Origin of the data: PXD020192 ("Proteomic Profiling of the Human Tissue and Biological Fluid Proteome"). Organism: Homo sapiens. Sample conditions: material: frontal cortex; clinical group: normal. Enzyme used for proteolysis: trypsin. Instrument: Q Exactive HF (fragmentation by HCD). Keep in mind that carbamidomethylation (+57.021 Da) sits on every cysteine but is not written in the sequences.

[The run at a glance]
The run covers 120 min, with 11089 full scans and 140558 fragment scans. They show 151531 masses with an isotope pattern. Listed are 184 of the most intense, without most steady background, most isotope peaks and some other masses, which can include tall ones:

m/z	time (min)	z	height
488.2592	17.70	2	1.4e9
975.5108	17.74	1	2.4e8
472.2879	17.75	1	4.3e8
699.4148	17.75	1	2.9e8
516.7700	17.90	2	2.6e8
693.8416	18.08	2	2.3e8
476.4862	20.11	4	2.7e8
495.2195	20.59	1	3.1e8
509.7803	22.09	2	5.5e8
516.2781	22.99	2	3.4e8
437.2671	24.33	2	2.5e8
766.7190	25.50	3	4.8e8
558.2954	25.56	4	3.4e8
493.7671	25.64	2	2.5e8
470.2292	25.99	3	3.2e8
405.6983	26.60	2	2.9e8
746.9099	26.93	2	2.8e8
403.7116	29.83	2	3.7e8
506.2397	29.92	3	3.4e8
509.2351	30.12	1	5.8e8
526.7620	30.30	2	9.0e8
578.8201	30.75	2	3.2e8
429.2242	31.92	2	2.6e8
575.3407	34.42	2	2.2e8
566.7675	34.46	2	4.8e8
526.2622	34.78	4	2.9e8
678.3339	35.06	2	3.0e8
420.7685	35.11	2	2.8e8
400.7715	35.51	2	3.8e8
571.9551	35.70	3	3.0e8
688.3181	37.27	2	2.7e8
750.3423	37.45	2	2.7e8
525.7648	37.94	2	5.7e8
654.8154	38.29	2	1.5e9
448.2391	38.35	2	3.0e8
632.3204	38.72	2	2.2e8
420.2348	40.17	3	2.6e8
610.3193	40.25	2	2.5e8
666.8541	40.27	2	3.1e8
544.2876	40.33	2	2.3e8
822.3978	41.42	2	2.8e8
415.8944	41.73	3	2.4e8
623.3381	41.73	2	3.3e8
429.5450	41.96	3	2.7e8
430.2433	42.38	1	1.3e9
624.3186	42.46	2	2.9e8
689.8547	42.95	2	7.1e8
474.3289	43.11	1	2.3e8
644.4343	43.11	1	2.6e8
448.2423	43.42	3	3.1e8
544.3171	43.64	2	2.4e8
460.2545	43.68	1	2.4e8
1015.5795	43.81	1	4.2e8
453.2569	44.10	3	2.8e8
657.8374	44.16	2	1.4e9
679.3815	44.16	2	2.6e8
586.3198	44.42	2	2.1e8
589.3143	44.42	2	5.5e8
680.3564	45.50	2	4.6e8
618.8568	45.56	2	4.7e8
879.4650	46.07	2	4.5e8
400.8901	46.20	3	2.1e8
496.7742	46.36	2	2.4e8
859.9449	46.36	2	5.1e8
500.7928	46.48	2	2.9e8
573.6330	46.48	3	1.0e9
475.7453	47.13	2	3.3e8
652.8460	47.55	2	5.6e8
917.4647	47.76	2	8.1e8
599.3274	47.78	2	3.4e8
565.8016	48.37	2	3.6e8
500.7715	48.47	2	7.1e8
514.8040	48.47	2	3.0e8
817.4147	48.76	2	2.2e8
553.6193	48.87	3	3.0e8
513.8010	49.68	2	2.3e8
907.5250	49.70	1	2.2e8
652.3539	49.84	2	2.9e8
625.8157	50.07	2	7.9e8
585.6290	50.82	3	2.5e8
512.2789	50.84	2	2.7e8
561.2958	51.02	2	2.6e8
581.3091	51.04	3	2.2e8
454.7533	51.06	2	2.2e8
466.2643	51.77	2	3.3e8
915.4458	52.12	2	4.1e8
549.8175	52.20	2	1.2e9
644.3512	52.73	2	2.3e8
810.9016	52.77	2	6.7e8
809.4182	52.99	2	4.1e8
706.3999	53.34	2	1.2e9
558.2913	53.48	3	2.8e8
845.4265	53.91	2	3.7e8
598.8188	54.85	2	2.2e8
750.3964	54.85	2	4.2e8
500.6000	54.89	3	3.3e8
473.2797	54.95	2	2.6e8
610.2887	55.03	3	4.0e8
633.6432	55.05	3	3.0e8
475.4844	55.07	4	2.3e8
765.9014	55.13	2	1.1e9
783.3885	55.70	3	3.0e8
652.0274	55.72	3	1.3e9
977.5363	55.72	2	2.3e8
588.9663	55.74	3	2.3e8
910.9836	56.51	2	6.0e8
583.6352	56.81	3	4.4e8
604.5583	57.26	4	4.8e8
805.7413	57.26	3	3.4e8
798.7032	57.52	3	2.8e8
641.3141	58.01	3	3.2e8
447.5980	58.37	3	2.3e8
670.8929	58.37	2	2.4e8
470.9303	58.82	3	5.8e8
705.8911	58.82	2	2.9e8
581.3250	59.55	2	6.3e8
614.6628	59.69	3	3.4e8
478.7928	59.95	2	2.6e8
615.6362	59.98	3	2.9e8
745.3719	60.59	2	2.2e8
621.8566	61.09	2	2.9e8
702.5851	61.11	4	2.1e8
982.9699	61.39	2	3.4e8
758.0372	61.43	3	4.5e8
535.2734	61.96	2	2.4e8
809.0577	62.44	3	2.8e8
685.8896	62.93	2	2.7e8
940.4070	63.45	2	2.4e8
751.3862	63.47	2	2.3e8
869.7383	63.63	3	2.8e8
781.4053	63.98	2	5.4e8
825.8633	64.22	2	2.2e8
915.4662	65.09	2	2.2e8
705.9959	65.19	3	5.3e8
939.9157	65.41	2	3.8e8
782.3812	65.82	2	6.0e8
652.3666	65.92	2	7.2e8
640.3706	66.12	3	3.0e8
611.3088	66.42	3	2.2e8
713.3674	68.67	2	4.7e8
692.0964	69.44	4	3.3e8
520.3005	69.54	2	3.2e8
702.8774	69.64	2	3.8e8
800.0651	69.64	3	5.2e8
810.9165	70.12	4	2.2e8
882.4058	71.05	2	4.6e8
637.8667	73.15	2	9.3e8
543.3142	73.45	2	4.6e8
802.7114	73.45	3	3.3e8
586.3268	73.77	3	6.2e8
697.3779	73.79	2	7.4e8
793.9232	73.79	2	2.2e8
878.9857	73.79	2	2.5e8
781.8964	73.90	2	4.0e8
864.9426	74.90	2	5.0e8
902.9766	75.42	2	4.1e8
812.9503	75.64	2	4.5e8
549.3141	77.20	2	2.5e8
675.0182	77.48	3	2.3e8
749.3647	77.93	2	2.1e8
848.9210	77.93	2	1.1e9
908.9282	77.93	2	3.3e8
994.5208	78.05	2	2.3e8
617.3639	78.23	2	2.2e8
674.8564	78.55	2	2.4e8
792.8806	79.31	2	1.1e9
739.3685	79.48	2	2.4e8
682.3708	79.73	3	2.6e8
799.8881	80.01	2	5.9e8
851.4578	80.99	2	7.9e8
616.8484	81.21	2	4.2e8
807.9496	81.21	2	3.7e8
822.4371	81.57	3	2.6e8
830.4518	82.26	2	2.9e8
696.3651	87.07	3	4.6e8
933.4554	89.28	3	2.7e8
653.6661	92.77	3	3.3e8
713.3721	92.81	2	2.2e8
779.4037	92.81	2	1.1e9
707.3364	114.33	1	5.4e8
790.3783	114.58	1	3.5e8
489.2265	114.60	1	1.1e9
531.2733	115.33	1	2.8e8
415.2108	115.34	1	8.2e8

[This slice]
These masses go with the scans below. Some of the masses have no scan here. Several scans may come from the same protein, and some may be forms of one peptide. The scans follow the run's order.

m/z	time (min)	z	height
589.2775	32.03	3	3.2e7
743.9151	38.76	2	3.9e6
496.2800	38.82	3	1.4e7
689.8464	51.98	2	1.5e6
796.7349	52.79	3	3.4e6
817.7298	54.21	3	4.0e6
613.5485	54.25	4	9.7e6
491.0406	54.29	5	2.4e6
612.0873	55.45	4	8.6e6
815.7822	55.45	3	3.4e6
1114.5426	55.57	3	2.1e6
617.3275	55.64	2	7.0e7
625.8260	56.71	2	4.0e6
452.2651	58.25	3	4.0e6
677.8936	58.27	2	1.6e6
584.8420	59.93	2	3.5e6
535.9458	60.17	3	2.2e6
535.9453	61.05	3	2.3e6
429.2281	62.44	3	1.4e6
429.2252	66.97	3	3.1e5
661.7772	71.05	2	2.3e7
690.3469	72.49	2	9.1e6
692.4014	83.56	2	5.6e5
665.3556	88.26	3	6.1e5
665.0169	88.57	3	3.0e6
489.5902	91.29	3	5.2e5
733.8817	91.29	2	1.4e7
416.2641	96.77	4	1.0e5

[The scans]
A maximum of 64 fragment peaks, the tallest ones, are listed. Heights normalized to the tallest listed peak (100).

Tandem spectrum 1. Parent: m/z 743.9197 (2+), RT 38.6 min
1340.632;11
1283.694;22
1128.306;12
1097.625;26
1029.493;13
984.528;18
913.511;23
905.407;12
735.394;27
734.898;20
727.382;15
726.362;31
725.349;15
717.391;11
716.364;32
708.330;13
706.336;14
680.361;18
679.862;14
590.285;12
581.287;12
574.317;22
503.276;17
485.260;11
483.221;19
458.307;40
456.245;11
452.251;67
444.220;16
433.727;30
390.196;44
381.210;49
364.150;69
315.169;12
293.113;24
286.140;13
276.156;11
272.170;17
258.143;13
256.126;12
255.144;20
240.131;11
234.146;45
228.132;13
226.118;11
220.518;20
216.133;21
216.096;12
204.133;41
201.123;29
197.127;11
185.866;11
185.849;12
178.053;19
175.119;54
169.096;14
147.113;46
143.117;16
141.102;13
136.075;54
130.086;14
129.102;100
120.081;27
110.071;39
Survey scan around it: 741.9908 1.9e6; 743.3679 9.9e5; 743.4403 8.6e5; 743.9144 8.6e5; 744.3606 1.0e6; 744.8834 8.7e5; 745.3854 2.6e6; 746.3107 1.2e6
Ranked matches:
#1 GRTELLKDAIGEGK | 0.90
Source protein: Myelin-oligodendrocyte glycoprotein (MOG, Q16653)
Annotated peaks:
129.102 y_1-H2O
130.086 y_1-NH3
147.113 y_1
204.133 y_2
315.169 y_3-H2O
390.196 y_4
444.220 b_4
503.276 y_5
574.317 y_6
734.898 precursor-H2O++
735.394 precursor-NH3++
913.511 b_8
984.528 b_9
1097.625 b_10
1283.694 b_12

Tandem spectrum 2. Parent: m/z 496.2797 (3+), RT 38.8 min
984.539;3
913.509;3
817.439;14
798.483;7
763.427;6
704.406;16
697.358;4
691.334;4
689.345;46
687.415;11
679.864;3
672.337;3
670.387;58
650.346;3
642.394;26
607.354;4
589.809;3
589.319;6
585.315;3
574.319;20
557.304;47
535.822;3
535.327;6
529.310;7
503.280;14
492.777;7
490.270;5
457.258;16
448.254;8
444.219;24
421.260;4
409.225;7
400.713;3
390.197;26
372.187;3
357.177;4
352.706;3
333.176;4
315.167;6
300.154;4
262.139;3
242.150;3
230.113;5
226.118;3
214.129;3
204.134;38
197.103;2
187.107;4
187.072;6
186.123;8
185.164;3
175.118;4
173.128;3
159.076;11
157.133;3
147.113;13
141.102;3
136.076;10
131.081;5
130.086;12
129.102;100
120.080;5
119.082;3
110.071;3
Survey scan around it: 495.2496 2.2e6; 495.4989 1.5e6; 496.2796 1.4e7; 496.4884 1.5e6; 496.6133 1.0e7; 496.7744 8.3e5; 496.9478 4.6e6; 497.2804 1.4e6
Same neutral mass as scan 1, in a different charge state and at about the same time. Shared peaks include that scan's b_4, b_8, b_9, y_1, y_2, y_4, y_5 and y_6.
Ranked matches:
#1 GRTELLKDAIGEGK | 0.99
Source protein: Myelin-oligodendrocyte glycoprotein (MOG, Q16653)
Annotated peaks:
129.102 y_1-H2O
130.086 y_1-NH3
147.113 y_1
159.076 DA-CO internal
186.123 y_2-H2O
187.072 DA internal
187.107 y_2-NH3
197.103 b_2-NH3
204.134 y_2
214.129 b_2
242.150 AIG internal
300.154 DAI internal
315.167 y_3-H2O
333.176 y_3
357.177 DAIG internal
372.187 y_4-H2O
390.197 y_4
400.713 y_8-NH3++
409.225 y_8++
444.219 b_4
448.254 b_8-H2O++
457.258 b_8++
490.270 precursor-H2O+++
492.777 b_9++
503.280 y_5
529.310 a_5
557.304 b_5
574.319 y_6
642.394 a_6
670.387 b_6
689.345 y_7
798.483 b_7
817.439 y_8
913.509 b_8
984.539 b_9

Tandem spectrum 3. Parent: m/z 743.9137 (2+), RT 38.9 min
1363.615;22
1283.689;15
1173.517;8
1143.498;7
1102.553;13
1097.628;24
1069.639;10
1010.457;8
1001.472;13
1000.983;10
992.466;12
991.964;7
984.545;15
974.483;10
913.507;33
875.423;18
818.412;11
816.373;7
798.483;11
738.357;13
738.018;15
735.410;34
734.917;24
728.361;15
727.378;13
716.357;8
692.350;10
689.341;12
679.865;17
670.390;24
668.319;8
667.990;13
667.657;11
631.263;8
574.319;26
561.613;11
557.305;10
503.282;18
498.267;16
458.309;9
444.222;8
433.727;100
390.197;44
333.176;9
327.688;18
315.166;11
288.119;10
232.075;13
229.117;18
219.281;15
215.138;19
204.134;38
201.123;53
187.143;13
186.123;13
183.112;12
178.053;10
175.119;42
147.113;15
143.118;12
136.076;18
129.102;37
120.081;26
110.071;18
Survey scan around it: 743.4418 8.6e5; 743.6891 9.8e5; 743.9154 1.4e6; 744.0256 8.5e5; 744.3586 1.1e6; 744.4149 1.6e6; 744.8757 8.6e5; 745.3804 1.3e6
Same neutral mass as scan 2, at another charge and at about the same time. The peaks in common include that scan's b_9, y_1, y_2, y_3, y_4, y_5, y_6 and y_7.
Ranked matches:
#1 GRTELLKDAIGEGK | 0.99
Source protein: Myelin-oligodendrocyte glycoprotein (MOG, Q16653)
Annotated peaks:
129.102 y_1-H2O
147.113 y_1
186.123 y_2-H2O
204.134 y_2
315.166 y_3-H2O
333.176 y_3
390.197 y_4
444.222 b_4
503.282 y_5
557.305 b_5
574.319 y_6
670.390 b_6
689.341 y_7
798.483 b_7
913.507 b_8
984.545 b_9
1069.639 a_10
1097.628 b_10
1283.689 b_12

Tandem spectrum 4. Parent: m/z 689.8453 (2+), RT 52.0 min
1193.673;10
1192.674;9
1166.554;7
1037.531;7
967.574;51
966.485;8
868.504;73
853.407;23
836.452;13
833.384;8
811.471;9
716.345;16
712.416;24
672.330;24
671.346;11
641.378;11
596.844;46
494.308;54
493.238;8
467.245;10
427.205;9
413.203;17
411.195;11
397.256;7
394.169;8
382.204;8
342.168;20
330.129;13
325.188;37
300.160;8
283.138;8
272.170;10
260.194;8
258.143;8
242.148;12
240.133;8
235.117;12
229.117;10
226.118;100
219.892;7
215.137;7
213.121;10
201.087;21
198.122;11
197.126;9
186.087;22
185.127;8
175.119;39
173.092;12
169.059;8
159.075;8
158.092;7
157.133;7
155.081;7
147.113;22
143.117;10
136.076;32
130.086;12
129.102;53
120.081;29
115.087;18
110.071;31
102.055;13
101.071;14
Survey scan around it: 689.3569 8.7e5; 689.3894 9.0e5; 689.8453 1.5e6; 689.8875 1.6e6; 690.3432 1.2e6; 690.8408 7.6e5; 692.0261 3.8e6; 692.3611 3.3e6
Ranked matches:
#1 (+42.01)-AVEALHCGLNPR | 0.99
Source protein: Sterile alpha motif domain-containing protein 12 (SAMD12, Q8N8I0)
Annotated peaks:
102.055 imm. E
110.071 imm. H
158.092 y_1-NH3
175.119 y_1
185.127 a_2
213.121 b_2
272.170 y_2
342.168 b_3
413.203 b_4
427.205 y_7++
716.345 y_6
853.407 y_7
966.485 y_8
1037.531 y_9
1166.554 y_10
Looks chimeric with: ANPQVGVAFPHIK, charge 2, m/z 689.39; its peaks: y_1 147.113, b_2 186.087, y_2 260.194, b_3 283.138, y_3 397.256, b_4 411.195, y_4 494.308, y_7 811.471, y_11 1192.674

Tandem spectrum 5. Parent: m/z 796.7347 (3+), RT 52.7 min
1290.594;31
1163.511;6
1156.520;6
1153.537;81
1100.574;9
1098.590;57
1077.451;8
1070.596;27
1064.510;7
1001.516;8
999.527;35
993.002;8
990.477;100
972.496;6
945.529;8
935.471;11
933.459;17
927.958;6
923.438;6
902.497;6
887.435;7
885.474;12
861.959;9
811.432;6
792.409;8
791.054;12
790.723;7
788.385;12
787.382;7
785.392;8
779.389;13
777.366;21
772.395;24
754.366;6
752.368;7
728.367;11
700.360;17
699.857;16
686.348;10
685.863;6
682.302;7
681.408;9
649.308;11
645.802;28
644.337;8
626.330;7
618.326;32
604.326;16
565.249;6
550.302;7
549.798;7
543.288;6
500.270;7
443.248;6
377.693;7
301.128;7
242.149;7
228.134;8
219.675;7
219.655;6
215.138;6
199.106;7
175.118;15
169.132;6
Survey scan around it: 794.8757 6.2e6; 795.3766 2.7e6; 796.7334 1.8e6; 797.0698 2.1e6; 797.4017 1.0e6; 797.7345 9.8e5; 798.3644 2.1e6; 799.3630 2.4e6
Ranked matches:
#1 SRDALTQINVHYGGVQNLCSR | 0.99
Source protein: Plasma membrane calcium-transporting ATPase 4 (ATP2B4, P23634)
Annotated peaks:
175.118 y_1
215.138 LT internal
228.134 IN internal
242.149 QI internal
301.128 HY internal
377.693 b_7-H2O++
443.248 b_8++
500.270 b_9++
543.288 b_5
549.798 b_10++
550.302 b_10++ iso1
618.326 b_11++
626.330 b_6-H2O
644.337 b_6
645.802 y_11++
649.308 y_5
699.857 b_12++
700.360 b_12++ iso1
728.367 b_13++
752.368 y_13++
772.395 b_7
777.366 y_6
790.723 precursor-H2O+++
791.054 precursor-NH3+++
885.474 b_8
923.438 y_16++
933.459 y_8
990.477 y_9
999.527 b_9
1064.510 y_19-NH3++
1070.596 a_10
1098.590 b_10
1153.537 y_10
1290.594 y_11

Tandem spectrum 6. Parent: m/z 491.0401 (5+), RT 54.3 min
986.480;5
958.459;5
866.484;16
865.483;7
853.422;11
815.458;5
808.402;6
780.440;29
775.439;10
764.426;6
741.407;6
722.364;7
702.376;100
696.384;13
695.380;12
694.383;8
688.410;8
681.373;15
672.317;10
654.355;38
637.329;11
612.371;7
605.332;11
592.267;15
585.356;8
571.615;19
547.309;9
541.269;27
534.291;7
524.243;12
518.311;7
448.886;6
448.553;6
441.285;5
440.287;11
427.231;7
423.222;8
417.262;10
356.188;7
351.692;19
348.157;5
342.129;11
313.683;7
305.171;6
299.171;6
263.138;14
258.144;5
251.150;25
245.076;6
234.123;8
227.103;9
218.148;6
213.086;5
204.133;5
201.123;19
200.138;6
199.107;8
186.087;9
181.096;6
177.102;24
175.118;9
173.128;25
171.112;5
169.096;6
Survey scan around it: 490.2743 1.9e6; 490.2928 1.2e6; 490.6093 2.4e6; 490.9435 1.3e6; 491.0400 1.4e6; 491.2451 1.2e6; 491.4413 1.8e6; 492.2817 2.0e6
Ranked matches:
#1 LHPEDFPEEDKKTYGEIFEK | 0.90
Source protein: NADH dehydrogenase [ubiquinone] 1 subunit C2 (NDUFC2, O95298)
Annotated peaks:
251.150 b_2
258.144 y_2-H2O
423.222 y_3
571.615 y_14+++
592.267 b_5
722.364 y_6
986.480 y_8

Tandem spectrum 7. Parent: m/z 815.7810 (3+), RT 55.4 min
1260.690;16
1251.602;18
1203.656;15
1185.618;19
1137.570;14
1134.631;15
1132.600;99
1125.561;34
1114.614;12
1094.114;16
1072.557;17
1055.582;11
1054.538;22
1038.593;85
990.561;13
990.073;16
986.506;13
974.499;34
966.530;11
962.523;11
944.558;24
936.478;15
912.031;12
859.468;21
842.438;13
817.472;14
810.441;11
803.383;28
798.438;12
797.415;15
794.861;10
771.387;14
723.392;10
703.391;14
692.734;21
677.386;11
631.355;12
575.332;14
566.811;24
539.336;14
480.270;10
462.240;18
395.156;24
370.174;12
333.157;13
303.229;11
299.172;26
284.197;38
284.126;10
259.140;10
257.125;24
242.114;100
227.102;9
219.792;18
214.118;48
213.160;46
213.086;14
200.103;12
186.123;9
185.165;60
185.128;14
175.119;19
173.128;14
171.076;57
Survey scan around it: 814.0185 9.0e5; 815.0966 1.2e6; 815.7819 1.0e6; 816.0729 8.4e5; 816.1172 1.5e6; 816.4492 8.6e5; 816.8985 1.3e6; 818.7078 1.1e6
Ranked matches:
#1 (+42.01)-AGAQPGVHALQLKPVCVSDSLKK | 0.90
Source protein: 1-phosphatidylinositol 4,5-bisphosphate phosphodiesterase beta-1 (PLCB1, Q9NQ66)
Annotated peaks:
171.076 b_2
185.128 AL internal
200.103 AQ internal
214.118 a_3
242.114 b_3
257.125 GAQ internal
370.174 b_4
566.811 y_10++
575.332 PGVHAL internal
677.386 y_6
912.031 y_16++
936.478 y_8
990.073 y_18++
1038.593 y_19++
1054.538 b_11-H2O
1072.557 b_11
1094.114 y_20-NH3++
1114.614 y_10-H2O
1132.600 y_10
1185.618 b_12
1260.690 y_11

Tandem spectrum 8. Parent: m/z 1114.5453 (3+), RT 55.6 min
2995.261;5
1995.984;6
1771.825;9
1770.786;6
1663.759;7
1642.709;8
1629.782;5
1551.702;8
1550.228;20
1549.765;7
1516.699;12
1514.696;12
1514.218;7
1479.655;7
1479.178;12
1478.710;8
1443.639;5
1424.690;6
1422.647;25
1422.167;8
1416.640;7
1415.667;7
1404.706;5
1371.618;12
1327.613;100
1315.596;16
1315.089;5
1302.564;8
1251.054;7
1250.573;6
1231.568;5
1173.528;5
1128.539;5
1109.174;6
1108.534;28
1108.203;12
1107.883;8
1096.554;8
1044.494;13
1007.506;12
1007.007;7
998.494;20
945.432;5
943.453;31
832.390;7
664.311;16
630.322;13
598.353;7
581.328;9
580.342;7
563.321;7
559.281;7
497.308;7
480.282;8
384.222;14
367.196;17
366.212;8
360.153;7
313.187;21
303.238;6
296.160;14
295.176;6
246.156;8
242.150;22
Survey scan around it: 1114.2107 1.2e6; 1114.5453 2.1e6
Ranked matches:
#1 QLAALTLEDEEEVKKEADPGETPSEAPSEAR isolated at M+2 | 0.99
Source protein: 1-phosphatidylinositol 4,5-bisphosphate phosphodiesterase beta-1 (PLCB1, Q9NQ66)
Annotated peaks:
242.150 b_2
246.156 y_2
295.176 b_3-H2O
296.160 b_3-NH3
313.187 b_3
366.212 b_4-H2O
367.196 b_4-NH3
384.222 b_4
480.282 b_5-NH3
497.308 b_5
559.281 y_5
580.342 b_6-H2O
581.328 b_6-NH3
598.353 b_6
630.322 y_6
664.311 y_13++
943.453 y_9
998.494 b_18-NH3++
1007.007 b_18++
1007.506 b_18++ iso1
1044.494 y_10
1107.883 precursor-H2O+++
1108.203 precursor-NH3+++
1108.534 precursor-NH3+++ iso1
1128.539 y_21++
1173.528 y_11
1250.573 y_23++
1315.089 y_24++
1315.596 y_24++ iso1
1327.613 y_13
1371.618 y_25++
1422.167 y_26++
1424.690 b_13-NH3
1478.710 y_27++
1514.218 y_28++
1549.765 y_29++
1642.709 y_16
1770.786 y_17
1995.984 b_18-NH3

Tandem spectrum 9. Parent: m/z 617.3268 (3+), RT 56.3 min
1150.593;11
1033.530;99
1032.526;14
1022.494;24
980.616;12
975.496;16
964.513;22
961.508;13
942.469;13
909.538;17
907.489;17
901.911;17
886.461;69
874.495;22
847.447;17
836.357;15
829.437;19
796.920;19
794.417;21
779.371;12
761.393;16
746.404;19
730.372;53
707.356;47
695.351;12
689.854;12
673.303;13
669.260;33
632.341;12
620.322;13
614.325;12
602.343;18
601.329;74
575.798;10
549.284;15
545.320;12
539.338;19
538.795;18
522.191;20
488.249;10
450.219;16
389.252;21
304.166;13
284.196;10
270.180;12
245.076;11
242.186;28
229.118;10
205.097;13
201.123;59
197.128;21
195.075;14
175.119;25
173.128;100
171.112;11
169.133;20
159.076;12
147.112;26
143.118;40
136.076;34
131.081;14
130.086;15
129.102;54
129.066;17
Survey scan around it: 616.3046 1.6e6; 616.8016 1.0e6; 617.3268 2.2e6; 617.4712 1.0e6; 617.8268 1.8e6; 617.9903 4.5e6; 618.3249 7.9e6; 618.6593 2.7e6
Ranked matches: unidentified
Part of the spectrum fits: ASTTLDIKDSISAVSSEK, charge 3, m/z 617.99; its peaks: y_1 147.112, b_2 159.076, y_4 450.219, y_5 549.284, y_6 620.322, y_7 707.356, y_10 1022.494, b_10 1032.526, y_11 1150.593

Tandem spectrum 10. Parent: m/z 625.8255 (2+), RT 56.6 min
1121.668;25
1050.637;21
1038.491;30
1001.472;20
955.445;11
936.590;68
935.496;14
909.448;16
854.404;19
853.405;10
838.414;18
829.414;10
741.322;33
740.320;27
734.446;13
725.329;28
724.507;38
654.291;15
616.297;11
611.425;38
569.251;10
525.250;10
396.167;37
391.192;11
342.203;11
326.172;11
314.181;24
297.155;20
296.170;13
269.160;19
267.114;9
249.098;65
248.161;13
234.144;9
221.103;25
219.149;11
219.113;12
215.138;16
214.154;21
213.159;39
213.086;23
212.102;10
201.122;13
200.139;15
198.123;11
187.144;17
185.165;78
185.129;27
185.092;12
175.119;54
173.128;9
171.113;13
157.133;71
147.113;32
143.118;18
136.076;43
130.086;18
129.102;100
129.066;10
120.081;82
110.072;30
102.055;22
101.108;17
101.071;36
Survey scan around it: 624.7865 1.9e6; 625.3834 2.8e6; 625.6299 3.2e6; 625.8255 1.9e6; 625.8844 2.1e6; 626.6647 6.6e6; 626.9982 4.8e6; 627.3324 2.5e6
Ranked matches:
#1 VIEAIAECAFK | 0.99
Source protein: 1-phosphatidylinositol 4,5-bisphosphate phosphodiesterase beta-1 (PLCB1, Q9NQ66)
Annotated peaks:
101.108 imm. K
102.055 imm. E
120.081 imm. F
129.102 y_1-H2O
130.086 y_1-NH3
147.113 y_1
185.165 a_2
213.159 b_2
342.203 b_3
525.250 y_4
654.291 y_5
725.329 y_6
838.414 y_7
909.448 y_8
1038.491 y_9

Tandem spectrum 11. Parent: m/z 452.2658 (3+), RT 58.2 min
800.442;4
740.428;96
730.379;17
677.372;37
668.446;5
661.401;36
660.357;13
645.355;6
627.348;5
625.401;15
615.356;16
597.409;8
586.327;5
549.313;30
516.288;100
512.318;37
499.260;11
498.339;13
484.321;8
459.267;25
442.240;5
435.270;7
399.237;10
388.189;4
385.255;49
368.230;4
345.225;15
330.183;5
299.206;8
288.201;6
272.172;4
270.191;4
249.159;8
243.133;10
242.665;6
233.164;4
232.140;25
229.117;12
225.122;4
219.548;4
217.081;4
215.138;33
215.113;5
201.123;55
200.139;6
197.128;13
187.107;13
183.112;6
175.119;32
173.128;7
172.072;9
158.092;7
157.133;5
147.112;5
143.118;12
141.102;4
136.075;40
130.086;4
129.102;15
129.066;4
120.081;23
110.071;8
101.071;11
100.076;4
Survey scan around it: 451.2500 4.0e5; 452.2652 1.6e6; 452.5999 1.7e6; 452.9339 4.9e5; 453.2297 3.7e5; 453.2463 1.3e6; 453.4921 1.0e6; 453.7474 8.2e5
Ranked matches:
#1 LRELLDVGNIGR | 0.99
Source protein: 1-phosphatidylinositol 4,5-bisphosphate phosphodiesterase beta-1 (PLCB1, Q9NQ66)
Annotated peaks:
158.092 y_1-NH3
172.072 GN internal
175.119 y_1
201.123 LD-CO internal
215.113 y_2-NH3
215.138 EL-CO internal
225.122 EL-H2O internal
229.117 LD internal
232.140 y_2
243.133 EL internal
270.191 b_2
345.225 y_3
399.237 b_3
442.240 y_4-NH3
459.267 y_4
484.321 a_4
499.260 y_5-NH3
512.318 b_4
516.288 y_5
597.409 a_5
615.356 y_6
625.401 b_5
730.379 y_7
740.428 b_6

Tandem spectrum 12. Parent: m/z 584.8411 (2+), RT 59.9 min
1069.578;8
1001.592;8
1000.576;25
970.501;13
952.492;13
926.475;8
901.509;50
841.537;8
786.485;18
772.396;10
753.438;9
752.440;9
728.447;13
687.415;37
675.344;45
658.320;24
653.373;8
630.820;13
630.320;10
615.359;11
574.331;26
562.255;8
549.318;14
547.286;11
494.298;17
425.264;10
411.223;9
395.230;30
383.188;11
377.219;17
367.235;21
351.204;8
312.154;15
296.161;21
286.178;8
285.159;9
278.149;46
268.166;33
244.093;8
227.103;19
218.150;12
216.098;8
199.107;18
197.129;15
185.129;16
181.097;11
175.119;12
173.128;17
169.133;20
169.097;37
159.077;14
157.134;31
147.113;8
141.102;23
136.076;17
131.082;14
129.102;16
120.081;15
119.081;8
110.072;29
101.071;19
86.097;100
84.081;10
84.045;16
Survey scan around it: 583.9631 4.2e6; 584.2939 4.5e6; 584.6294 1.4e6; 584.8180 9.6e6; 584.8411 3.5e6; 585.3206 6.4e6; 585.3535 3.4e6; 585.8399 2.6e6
Ranked matches:
#1 APVDVLTQIGR | 0.99
Source protein: Voltage-gated monoatomic cation channel TMEM109 (TMEM109, Q9BVC6)
Annotated peaks:
84.045 imm. Q-NH3
86.097 imm. L/I
101.071 imm. Q
141.102 a_2
169.097 b_2
175.119 y_1
268.166 b_3
312.154 PVD internal
383.188 b_4
411.223 PVDV internal
549.318 y_10++
574.331 y_5
687.415 y_6
786.485 y_7
901.509 y_8
1000.576 y_9

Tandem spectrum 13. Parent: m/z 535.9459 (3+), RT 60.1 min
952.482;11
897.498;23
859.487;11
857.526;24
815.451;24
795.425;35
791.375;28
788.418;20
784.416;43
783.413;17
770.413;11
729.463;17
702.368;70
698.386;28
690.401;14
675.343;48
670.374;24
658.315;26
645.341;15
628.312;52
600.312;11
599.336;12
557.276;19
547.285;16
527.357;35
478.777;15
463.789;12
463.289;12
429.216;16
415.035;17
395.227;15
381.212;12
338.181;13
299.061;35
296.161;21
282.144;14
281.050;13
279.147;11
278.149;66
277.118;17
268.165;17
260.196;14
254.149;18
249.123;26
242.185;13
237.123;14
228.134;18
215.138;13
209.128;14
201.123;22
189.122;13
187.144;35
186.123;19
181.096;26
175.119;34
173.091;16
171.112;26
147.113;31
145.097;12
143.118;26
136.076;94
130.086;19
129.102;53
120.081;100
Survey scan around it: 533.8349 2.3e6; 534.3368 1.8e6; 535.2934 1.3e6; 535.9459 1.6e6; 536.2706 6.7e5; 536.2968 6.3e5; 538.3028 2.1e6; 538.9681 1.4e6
Ranked matches:
#1 M(+15.99)T(-18.01)VVQAYIGGIHYR | 0.85
Source protein: Plasma membrane calcium-transporting ATPase 4 (ATP2B4, P23634)
Annotated peaks:
136.076 imm. Y
175.119 y_1
228.134 IGG internal
338.181 y_2
429.216 b_4
557.276 b_5
628.312 b_6
645.341 y_5
702.368 y_6
791.375 b_7
815.451 y_7

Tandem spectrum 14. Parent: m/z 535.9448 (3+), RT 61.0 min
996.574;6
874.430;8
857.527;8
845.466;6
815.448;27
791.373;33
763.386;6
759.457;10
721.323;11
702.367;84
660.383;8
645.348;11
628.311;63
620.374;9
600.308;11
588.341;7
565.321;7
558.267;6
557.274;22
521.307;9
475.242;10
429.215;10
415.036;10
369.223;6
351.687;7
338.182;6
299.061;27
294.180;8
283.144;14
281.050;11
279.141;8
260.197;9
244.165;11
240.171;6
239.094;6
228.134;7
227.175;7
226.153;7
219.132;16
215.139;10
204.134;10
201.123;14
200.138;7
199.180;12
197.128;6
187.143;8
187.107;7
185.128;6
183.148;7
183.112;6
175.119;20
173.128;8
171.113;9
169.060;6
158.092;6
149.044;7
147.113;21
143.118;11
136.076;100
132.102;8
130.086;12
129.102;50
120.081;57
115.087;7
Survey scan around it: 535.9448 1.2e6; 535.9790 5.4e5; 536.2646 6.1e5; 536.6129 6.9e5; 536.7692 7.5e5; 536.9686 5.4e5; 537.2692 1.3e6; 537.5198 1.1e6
The same precursor as scan 13. Shared peaks include scan 13's b_5, b_6, b_7, y_1, y_2, y_5, y_6 and y_7.
Ranked matches:
#1 M(+15.99)T(-18.01)VVQAYIGGIHYR | 0.85
Source protein: Plasma membrane calcium-transporting ATPase 4 (ATP2B4, P23634)
Annotated peaks:
136.076 imm. Y
143.118 IG-CO internal
158.092 y_1-NH3
171.113 IG internal
175.119 y_1
183.112 T(-18.01)V internal
200.138 VQ-CO internal
228.134 VQ internal
338.182 y_2
351.687 y_6++
429.215 b_4
475.242 y_3
557.274 b_5
628.311 b_6
645.348 y_5
702.367 y_6
791.373 b_7
815.448 y_7

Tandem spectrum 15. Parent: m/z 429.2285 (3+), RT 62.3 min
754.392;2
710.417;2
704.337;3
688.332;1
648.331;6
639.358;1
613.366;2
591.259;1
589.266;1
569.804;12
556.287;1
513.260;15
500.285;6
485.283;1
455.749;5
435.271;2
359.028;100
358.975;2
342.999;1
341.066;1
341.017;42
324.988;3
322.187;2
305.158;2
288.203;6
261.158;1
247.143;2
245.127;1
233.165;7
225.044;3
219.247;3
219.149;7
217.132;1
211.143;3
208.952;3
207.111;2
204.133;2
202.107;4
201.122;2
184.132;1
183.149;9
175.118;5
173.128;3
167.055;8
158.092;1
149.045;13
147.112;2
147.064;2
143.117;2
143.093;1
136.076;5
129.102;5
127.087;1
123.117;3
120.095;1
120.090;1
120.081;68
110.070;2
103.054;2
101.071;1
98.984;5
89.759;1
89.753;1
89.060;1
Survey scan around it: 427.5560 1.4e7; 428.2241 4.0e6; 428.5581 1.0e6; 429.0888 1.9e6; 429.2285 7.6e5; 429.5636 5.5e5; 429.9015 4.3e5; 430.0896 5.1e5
Ranked matches:
#1 FLDRDGFLFR | 0.60
#2 FIDRDGFLFR | 0.40
These differ only by I and L, which have the same mass.
Source protein: BTB/POZ domain-containing protein KCTD12 (KCTD12, Q96CX2) (or a close relative)
Annotated peaks, assuming the first:
120.081 imm. F
158.092 y_1-NH3
175.118 y_1
233.165 a_2
261.158 b_2
305.158 y_2-NH3
322.187 y_2
435.271 y_3
455.749 y_7++
513.260 y_8++
556.287 b_9++
569.804 y_9++
639.358 y_5
704.337 b_6
754.392 y_6

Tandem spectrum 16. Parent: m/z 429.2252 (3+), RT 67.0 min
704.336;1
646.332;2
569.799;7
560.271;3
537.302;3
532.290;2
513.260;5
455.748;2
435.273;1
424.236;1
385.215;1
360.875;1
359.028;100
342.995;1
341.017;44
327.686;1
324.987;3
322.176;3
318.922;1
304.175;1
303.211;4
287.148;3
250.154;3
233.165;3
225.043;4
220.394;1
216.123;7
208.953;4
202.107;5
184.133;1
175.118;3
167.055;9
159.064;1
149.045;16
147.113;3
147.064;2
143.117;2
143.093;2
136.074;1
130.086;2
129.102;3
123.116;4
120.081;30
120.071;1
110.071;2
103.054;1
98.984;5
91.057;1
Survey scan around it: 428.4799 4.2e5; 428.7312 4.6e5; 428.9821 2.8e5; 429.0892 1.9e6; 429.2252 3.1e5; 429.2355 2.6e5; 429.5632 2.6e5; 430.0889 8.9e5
Ranked matches:
#1 FLDRDGFLFR | 0.55
#2 FIDRDGFLFR | 0.35
These differ only by I and L, which have the same mass.
Source protein: BTB/POZ domain-containing protein KCTD12 (KCTD12, Q96CX2) (or a close relative)
Annotated peaks, assuming the first:
120.081 imm. F
175.118 y_1
233.165 a_2
304.175 y_2-H2O
435.273 y_3
455.748 y_7++
513.260 y_8++
532.290 b_4
569.799 y_9++
704.336 b_6

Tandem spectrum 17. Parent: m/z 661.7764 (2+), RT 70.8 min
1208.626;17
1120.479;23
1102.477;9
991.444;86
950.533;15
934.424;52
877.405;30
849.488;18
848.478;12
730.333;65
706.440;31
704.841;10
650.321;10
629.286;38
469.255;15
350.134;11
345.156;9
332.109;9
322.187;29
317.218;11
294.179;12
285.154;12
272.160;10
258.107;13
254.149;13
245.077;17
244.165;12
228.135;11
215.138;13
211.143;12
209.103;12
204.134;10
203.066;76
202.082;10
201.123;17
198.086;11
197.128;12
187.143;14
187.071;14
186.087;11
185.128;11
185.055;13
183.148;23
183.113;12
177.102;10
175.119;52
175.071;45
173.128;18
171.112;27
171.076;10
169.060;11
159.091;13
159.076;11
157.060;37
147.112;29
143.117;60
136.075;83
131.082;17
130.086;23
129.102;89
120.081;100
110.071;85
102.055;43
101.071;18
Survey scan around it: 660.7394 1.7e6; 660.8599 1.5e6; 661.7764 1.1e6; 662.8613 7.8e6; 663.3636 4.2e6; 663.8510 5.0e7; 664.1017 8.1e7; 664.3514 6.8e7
Ranked matches:
#1 SDEGGFTCFFR | 0.99
Source protein: Myelin-oligodendrocyte glycoprotein (MOG, Q16653)
Annotated peaks:
102.055 imm. E
120.081 imm. F
175.071 a_2
175.119 y_1
185.055 b_2-H2O
203.066 b_2
322.187 y_2
332.109 b_3
469.255 y_3
629.286 y_4
730.333 y_5
877.405 y_6
934.424 y_7
991.444 y_8
1102.477 y_9-H2O
1120.479 y_9

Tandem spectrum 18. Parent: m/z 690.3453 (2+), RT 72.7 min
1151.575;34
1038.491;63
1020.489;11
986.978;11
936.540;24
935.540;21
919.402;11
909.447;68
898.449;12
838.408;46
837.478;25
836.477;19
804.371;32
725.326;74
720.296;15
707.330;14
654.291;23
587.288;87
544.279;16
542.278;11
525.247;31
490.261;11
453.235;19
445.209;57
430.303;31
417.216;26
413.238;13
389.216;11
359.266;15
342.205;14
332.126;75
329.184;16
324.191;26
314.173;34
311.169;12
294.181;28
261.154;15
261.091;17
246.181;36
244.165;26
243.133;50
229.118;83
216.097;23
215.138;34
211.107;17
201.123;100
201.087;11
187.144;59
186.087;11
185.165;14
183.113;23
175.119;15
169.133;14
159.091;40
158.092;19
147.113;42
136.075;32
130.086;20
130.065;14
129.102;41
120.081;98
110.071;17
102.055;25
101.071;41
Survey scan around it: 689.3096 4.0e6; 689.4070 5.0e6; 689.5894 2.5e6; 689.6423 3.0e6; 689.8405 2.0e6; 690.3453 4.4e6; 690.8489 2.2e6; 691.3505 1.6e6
Relative to scan 10, the neutral mass is about 129.04 Da heavier. Shared peaks include scan 10's y_1, y_4, y_5, y_6, y_7, y_8 and y_9. Shifted by that mass: that scan's b_2 to 342.205 (b_3 here).
Ranked matches:
#1 EVIEAIAECAFK | 0.99
Source protein: 1-phosphatidylinositol 4,5-bisphosphate phosphodiesterase beta-1 (PLCB1, Q9NQ66)
Annotated peaks:
102.055 a_1
120.081 imm. F
129.102 y_1-H2O
130.086 y_1-NH3
147.113 y_1
201.087 EA internal
201.123 a_2
211.107 b_2-H2O
215.138 IE-CO internal
229.118 b_2
243.133 IE internal
294.181 y_2
314.173 IEA internal
324.191 b_3-H2O
342.205 b_3
413.238 VIEA internal
453.235 b_4-H2O
525.247 y_4
542.278 b_5
654.291 y_5
725.326 y_6
838.408 y_7
909.447 y_8
1020.489 y_9-H2O
1038.491 y_9
1151.575 y_10

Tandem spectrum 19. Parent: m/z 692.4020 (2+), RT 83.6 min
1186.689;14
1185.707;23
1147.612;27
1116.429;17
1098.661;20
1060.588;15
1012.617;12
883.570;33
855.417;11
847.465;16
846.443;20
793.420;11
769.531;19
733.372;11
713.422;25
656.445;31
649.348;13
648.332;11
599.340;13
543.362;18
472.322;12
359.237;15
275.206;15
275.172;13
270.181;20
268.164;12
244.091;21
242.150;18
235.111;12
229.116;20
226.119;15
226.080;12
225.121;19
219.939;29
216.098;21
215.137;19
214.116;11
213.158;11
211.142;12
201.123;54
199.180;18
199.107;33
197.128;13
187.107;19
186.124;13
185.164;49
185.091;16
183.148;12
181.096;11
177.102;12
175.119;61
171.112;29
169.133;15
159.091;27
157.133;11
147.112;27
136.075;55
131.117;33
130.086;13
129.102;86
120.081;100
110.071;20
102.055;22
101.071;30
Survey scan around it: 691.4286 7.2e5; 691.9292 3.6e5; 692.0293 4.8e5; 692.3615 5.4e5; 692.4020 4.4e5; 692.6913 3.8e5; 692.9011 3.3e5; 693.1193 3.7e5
Ranked matches:
#1 TPSSQNLLALLAR | 0.99
Source protein: Serine/threonine-protein kinase ULK1 (ULK1, O75385)
Annotated peaks:
101.071 imm. Q
171.112 a_2
175.119 y_1
181.096 b_2-H2O
199.107 b_2
359.237 y_3
472.322 y_4
543.362 y_5
656.445 y_6
769.531 y_7
883.570 y_8
1098.661 y_10

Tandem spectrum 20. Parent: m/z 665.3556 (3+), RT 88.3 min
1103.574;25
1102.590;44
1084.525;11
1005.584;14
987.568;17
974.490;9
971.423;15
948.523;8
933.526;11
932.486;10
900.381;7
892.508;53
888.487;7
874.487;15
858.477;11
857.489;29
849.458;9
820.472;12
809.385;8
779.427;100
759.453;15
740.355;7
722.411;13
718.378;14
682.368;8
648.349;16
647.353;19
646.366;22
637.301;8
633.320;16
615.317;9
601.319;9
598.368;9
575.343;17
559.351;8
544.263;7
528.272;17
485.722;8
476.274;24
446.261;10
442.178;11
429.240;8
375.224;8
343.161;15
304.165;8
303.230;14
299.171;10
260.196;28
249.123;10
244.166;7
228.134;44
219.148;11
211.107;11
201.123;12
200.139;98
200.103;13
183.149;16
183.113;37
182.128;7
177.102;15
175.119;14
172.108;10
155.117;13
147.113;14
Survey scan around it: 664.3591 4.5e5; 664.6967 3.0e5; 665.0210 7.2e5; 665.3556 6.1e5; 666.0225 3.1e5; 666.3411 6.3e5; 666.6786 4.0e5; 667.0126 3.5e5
Ranked matches:
#1 QVGNKTECALLGFVTDLK isolated at M+1 | 0.95
Source protein: Plasma membrane calcium-transporting ATPase 4 (ATP2B4, P23634)
Annotated peaks:
147.113 y_1
183.113 VT-H2O internal
200.139 a_2
201.123 VT internal
211.107 b_2-NH3
228.134 b_2
260.196 y_2
304.165 GFV internal
375.224 y_3
476.274 y_4
485.722 b_9-H2O++
575.343 y_5
722.411 y_6
740.355 b_7-NH3
779.427 y_7
874.487 y_8-H2O
892.508 y_8
900.381 b_8-NH3
971.423 b_9-NH3
1005.584 y_9
1084.525 b_10-NH3

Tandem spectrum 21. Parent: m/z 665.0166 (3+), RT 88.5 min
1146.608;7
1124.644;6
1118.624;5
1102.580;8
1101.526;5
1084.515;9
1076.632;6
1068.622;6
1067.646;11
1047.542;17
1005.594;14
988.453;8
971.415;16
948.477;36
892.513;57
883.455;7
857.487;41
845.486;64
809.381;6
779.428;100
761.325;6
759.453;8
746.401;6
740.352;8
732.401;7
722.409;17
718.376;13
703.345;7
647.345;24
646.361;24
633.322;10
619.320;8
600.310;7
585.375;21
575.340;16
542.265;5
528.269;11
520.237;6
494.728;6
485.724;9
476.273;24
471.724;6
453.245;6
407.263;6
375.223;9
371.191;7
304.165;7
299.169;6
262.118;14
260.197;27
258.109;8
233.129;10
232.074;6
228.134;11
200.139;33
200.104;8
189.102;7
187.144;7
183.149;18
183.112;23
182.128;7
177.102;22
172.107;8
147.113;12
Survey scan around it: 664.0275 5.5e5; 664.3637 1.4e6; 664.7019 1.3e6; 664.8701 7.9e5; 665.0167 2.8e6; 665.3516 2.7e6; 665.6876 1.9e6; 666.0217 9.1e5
Ranked matches:
#1 QVGNKTECALLGFVTDLK | 0.99
Source protein: Plasma membrane calcium-transporting ATPase 4 (ATP2B4, P23634)
Annotated peaks:
147.113 y_1
200.139 a_2
228.134 b_2
232.074 CA internal
260.197 y_2
304.165 GFV internal
375.223 y_3
476.273 y_4
485.724 b_9-H2O++
494.728 b_9++
542.265 b_10-H2O++
575.340 y_5
722.409 y_6
740.352 b_7-NH3
779.428 y_7
883.455 y_16++
892.513 y_8
971.415 b_9-NH3
988.453 b_9
1005.594 y_9
1076.632 y_10
1084.515 b_10-NH3
1101.526 b_10

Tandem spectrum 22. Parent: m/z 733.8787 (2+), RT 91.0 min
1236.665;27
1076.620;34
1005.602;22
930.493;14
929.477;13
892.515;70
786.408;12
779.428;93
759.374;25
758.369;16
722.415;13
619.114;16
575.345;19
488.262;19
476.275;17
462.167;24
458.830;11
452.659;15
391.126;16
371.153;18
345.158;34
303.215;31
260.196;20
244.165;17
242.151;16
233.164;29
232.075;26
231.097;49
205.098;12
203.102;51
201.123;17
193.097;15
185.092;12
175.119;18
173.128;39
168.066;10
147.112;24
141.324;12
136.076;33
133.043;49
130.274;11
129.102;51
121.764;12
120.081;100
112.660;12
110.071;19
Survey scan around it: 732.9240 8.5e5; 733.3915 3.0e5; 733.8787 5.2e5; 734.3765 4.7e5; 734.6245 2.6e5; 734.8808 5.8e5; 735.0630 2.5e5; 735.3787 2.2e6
Compared with scan 21, the neutral mass is about 526.29 Da lighter. Recurring here: scan 21's y_2, y_4, y_5, y_6, y_7, y_8, y_9 and y_10. Shifted by that mass: scan 21's b_9 to 462.167 (b_4 here).
Ranked matches:
#1 TECALLGFVTDLK | 0.99
Source protein: Plasma membrane calcium-transporting ATPase 4 (ATP2B4, P23634)
Annotated peaks:
120.081 imm. F
129.102 y_1-H2O
133.043 imm. C(cam)
147.112 y_1
173.128 VT-CO internal
201.123 VT internal
203.102 a_2
205.098 GF internal
231.097 b_2
232.075 CA internal
260.196 y_2
345.158 CAL internal
391.126 b_3
462.167 b_4
476.275 y_4
575.345 y_5
722.415 y_6
779.428 y_7
892.515 y_8
1005.602 y_9
1076.620 y_10
1236.665 y_11

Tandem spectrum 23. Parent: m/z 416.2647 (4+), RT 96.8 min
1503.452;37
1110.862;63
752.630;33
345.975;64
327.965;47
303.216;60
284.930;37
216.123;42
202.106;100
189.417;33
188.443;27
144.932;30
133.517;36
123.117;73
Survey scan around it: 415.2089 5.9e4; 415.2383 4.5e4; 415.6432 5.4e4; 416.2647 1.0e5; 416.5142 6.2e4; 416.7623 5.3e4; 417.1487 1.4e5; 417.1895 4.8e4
Ranked matches: unassigned

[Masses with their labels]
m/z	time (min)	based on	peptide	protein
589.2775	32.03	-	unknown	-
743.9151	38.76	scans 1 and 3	GRTELLKDAIGEGK	MOG
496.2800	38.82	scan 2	GRTELLKDAIGEGK	MOG
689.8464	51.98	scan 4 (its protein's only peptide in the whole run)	(+42.01)-AVEALHCGLNPR	SAMD12 (rests on one peptide)
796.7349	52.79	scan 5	SRDALTQINVHYGGVQNLCSR	ATP2B4
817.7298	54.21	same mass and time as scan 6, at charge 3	LHPEDFPEEDKKTYGEIFEK	NDUFC2
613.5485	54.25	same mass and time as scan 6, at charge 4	LHPEDFPEEDKKTYGEIFEK	NDUFC2
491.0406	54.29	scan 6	LHPEDFPEEDKKTYGEIFEK	NDUFC2
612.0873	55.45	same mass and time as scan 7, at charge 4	(+42.01)-AGAQPGVHALQLKPVCVSDSLKK	PLCB1
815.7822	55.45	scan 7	(+42.01)-AGAQPGVHALQLKPVCVSDSLKK	PLCB1
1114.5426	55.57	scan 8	QLAALTLEDEEEVKKEADPGETPSEAPSEAR isolated at M+2	PLCB1
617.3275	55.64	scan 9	unknown	-
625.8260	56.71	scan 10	VIEAIAECAFK	PLCB1
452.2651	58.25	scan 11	LRELLDVGNIGR	PLCB1
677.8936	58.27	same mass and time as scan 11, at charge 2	LRELLDVGNIGR	PLCB1
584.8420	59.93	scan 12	APVDVLTQIGR	TMEM109
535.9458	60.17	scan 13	M(+15.99)T(-18.01)VVQAYIGGIHYR	ATP2B4
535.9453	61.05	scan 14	M(+15.99)T(-18.01)VVQAYIGGIHYR	ATP2B4
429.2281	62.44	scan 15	FLDRDGFLFR (I or L uncertain)	KCTD12 (or a close relative)
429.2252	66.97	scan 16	FLDRDGFLFR (I or L uncertain)	KCTD12 (or a close relative)
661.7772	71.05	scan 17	SDEGGFTCFFR	MOG
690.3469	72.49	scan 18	EVIEAIAECAFK	PLCB1
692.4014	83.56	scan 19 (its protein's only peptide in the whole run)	TPSSQNLLALLAR	ULK1 (rests on one peptide)
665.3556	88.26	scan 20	QVGNKTECALLGFVTDLK isolated at M+1	ATP2B4
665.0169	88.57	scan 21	QVGNKTECALLGFVTDLK	ATP2B4
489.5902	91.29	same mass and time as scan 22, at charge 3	TECALLGFVTDLK	ATP2B4
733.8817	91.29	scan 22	TECALLGFVTDLK	ATP2B4
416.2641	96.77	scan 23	unknown	-

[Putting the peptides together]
- Scans 1, 2, 3 and 17: 2 peptides of Myelin-oligodendrocyte glycoprotein (MOG, Q16653). These scans cover residues 96-109 and 120-130 of its 247 residues.
- Scans 5, 13, 14, 20, 21 and 22: 4 peptides of Plasma membrane calcium-transporting ATPase 4 (ATP2B4, P23634). These scans cover residues 37-57, 475-488 and 530-547 of its 1241 residues.
- Scans 7, 8, 10, 11 and 18: 5 peptides of 1-phosphatidylinositol 4,5-bisphosphate phosphodiesterase beta-1 (PLCB1, Q9NQ66). These scans cover residues 2-24, 86-97, 390-401 and 826-856 of its 1216 residues.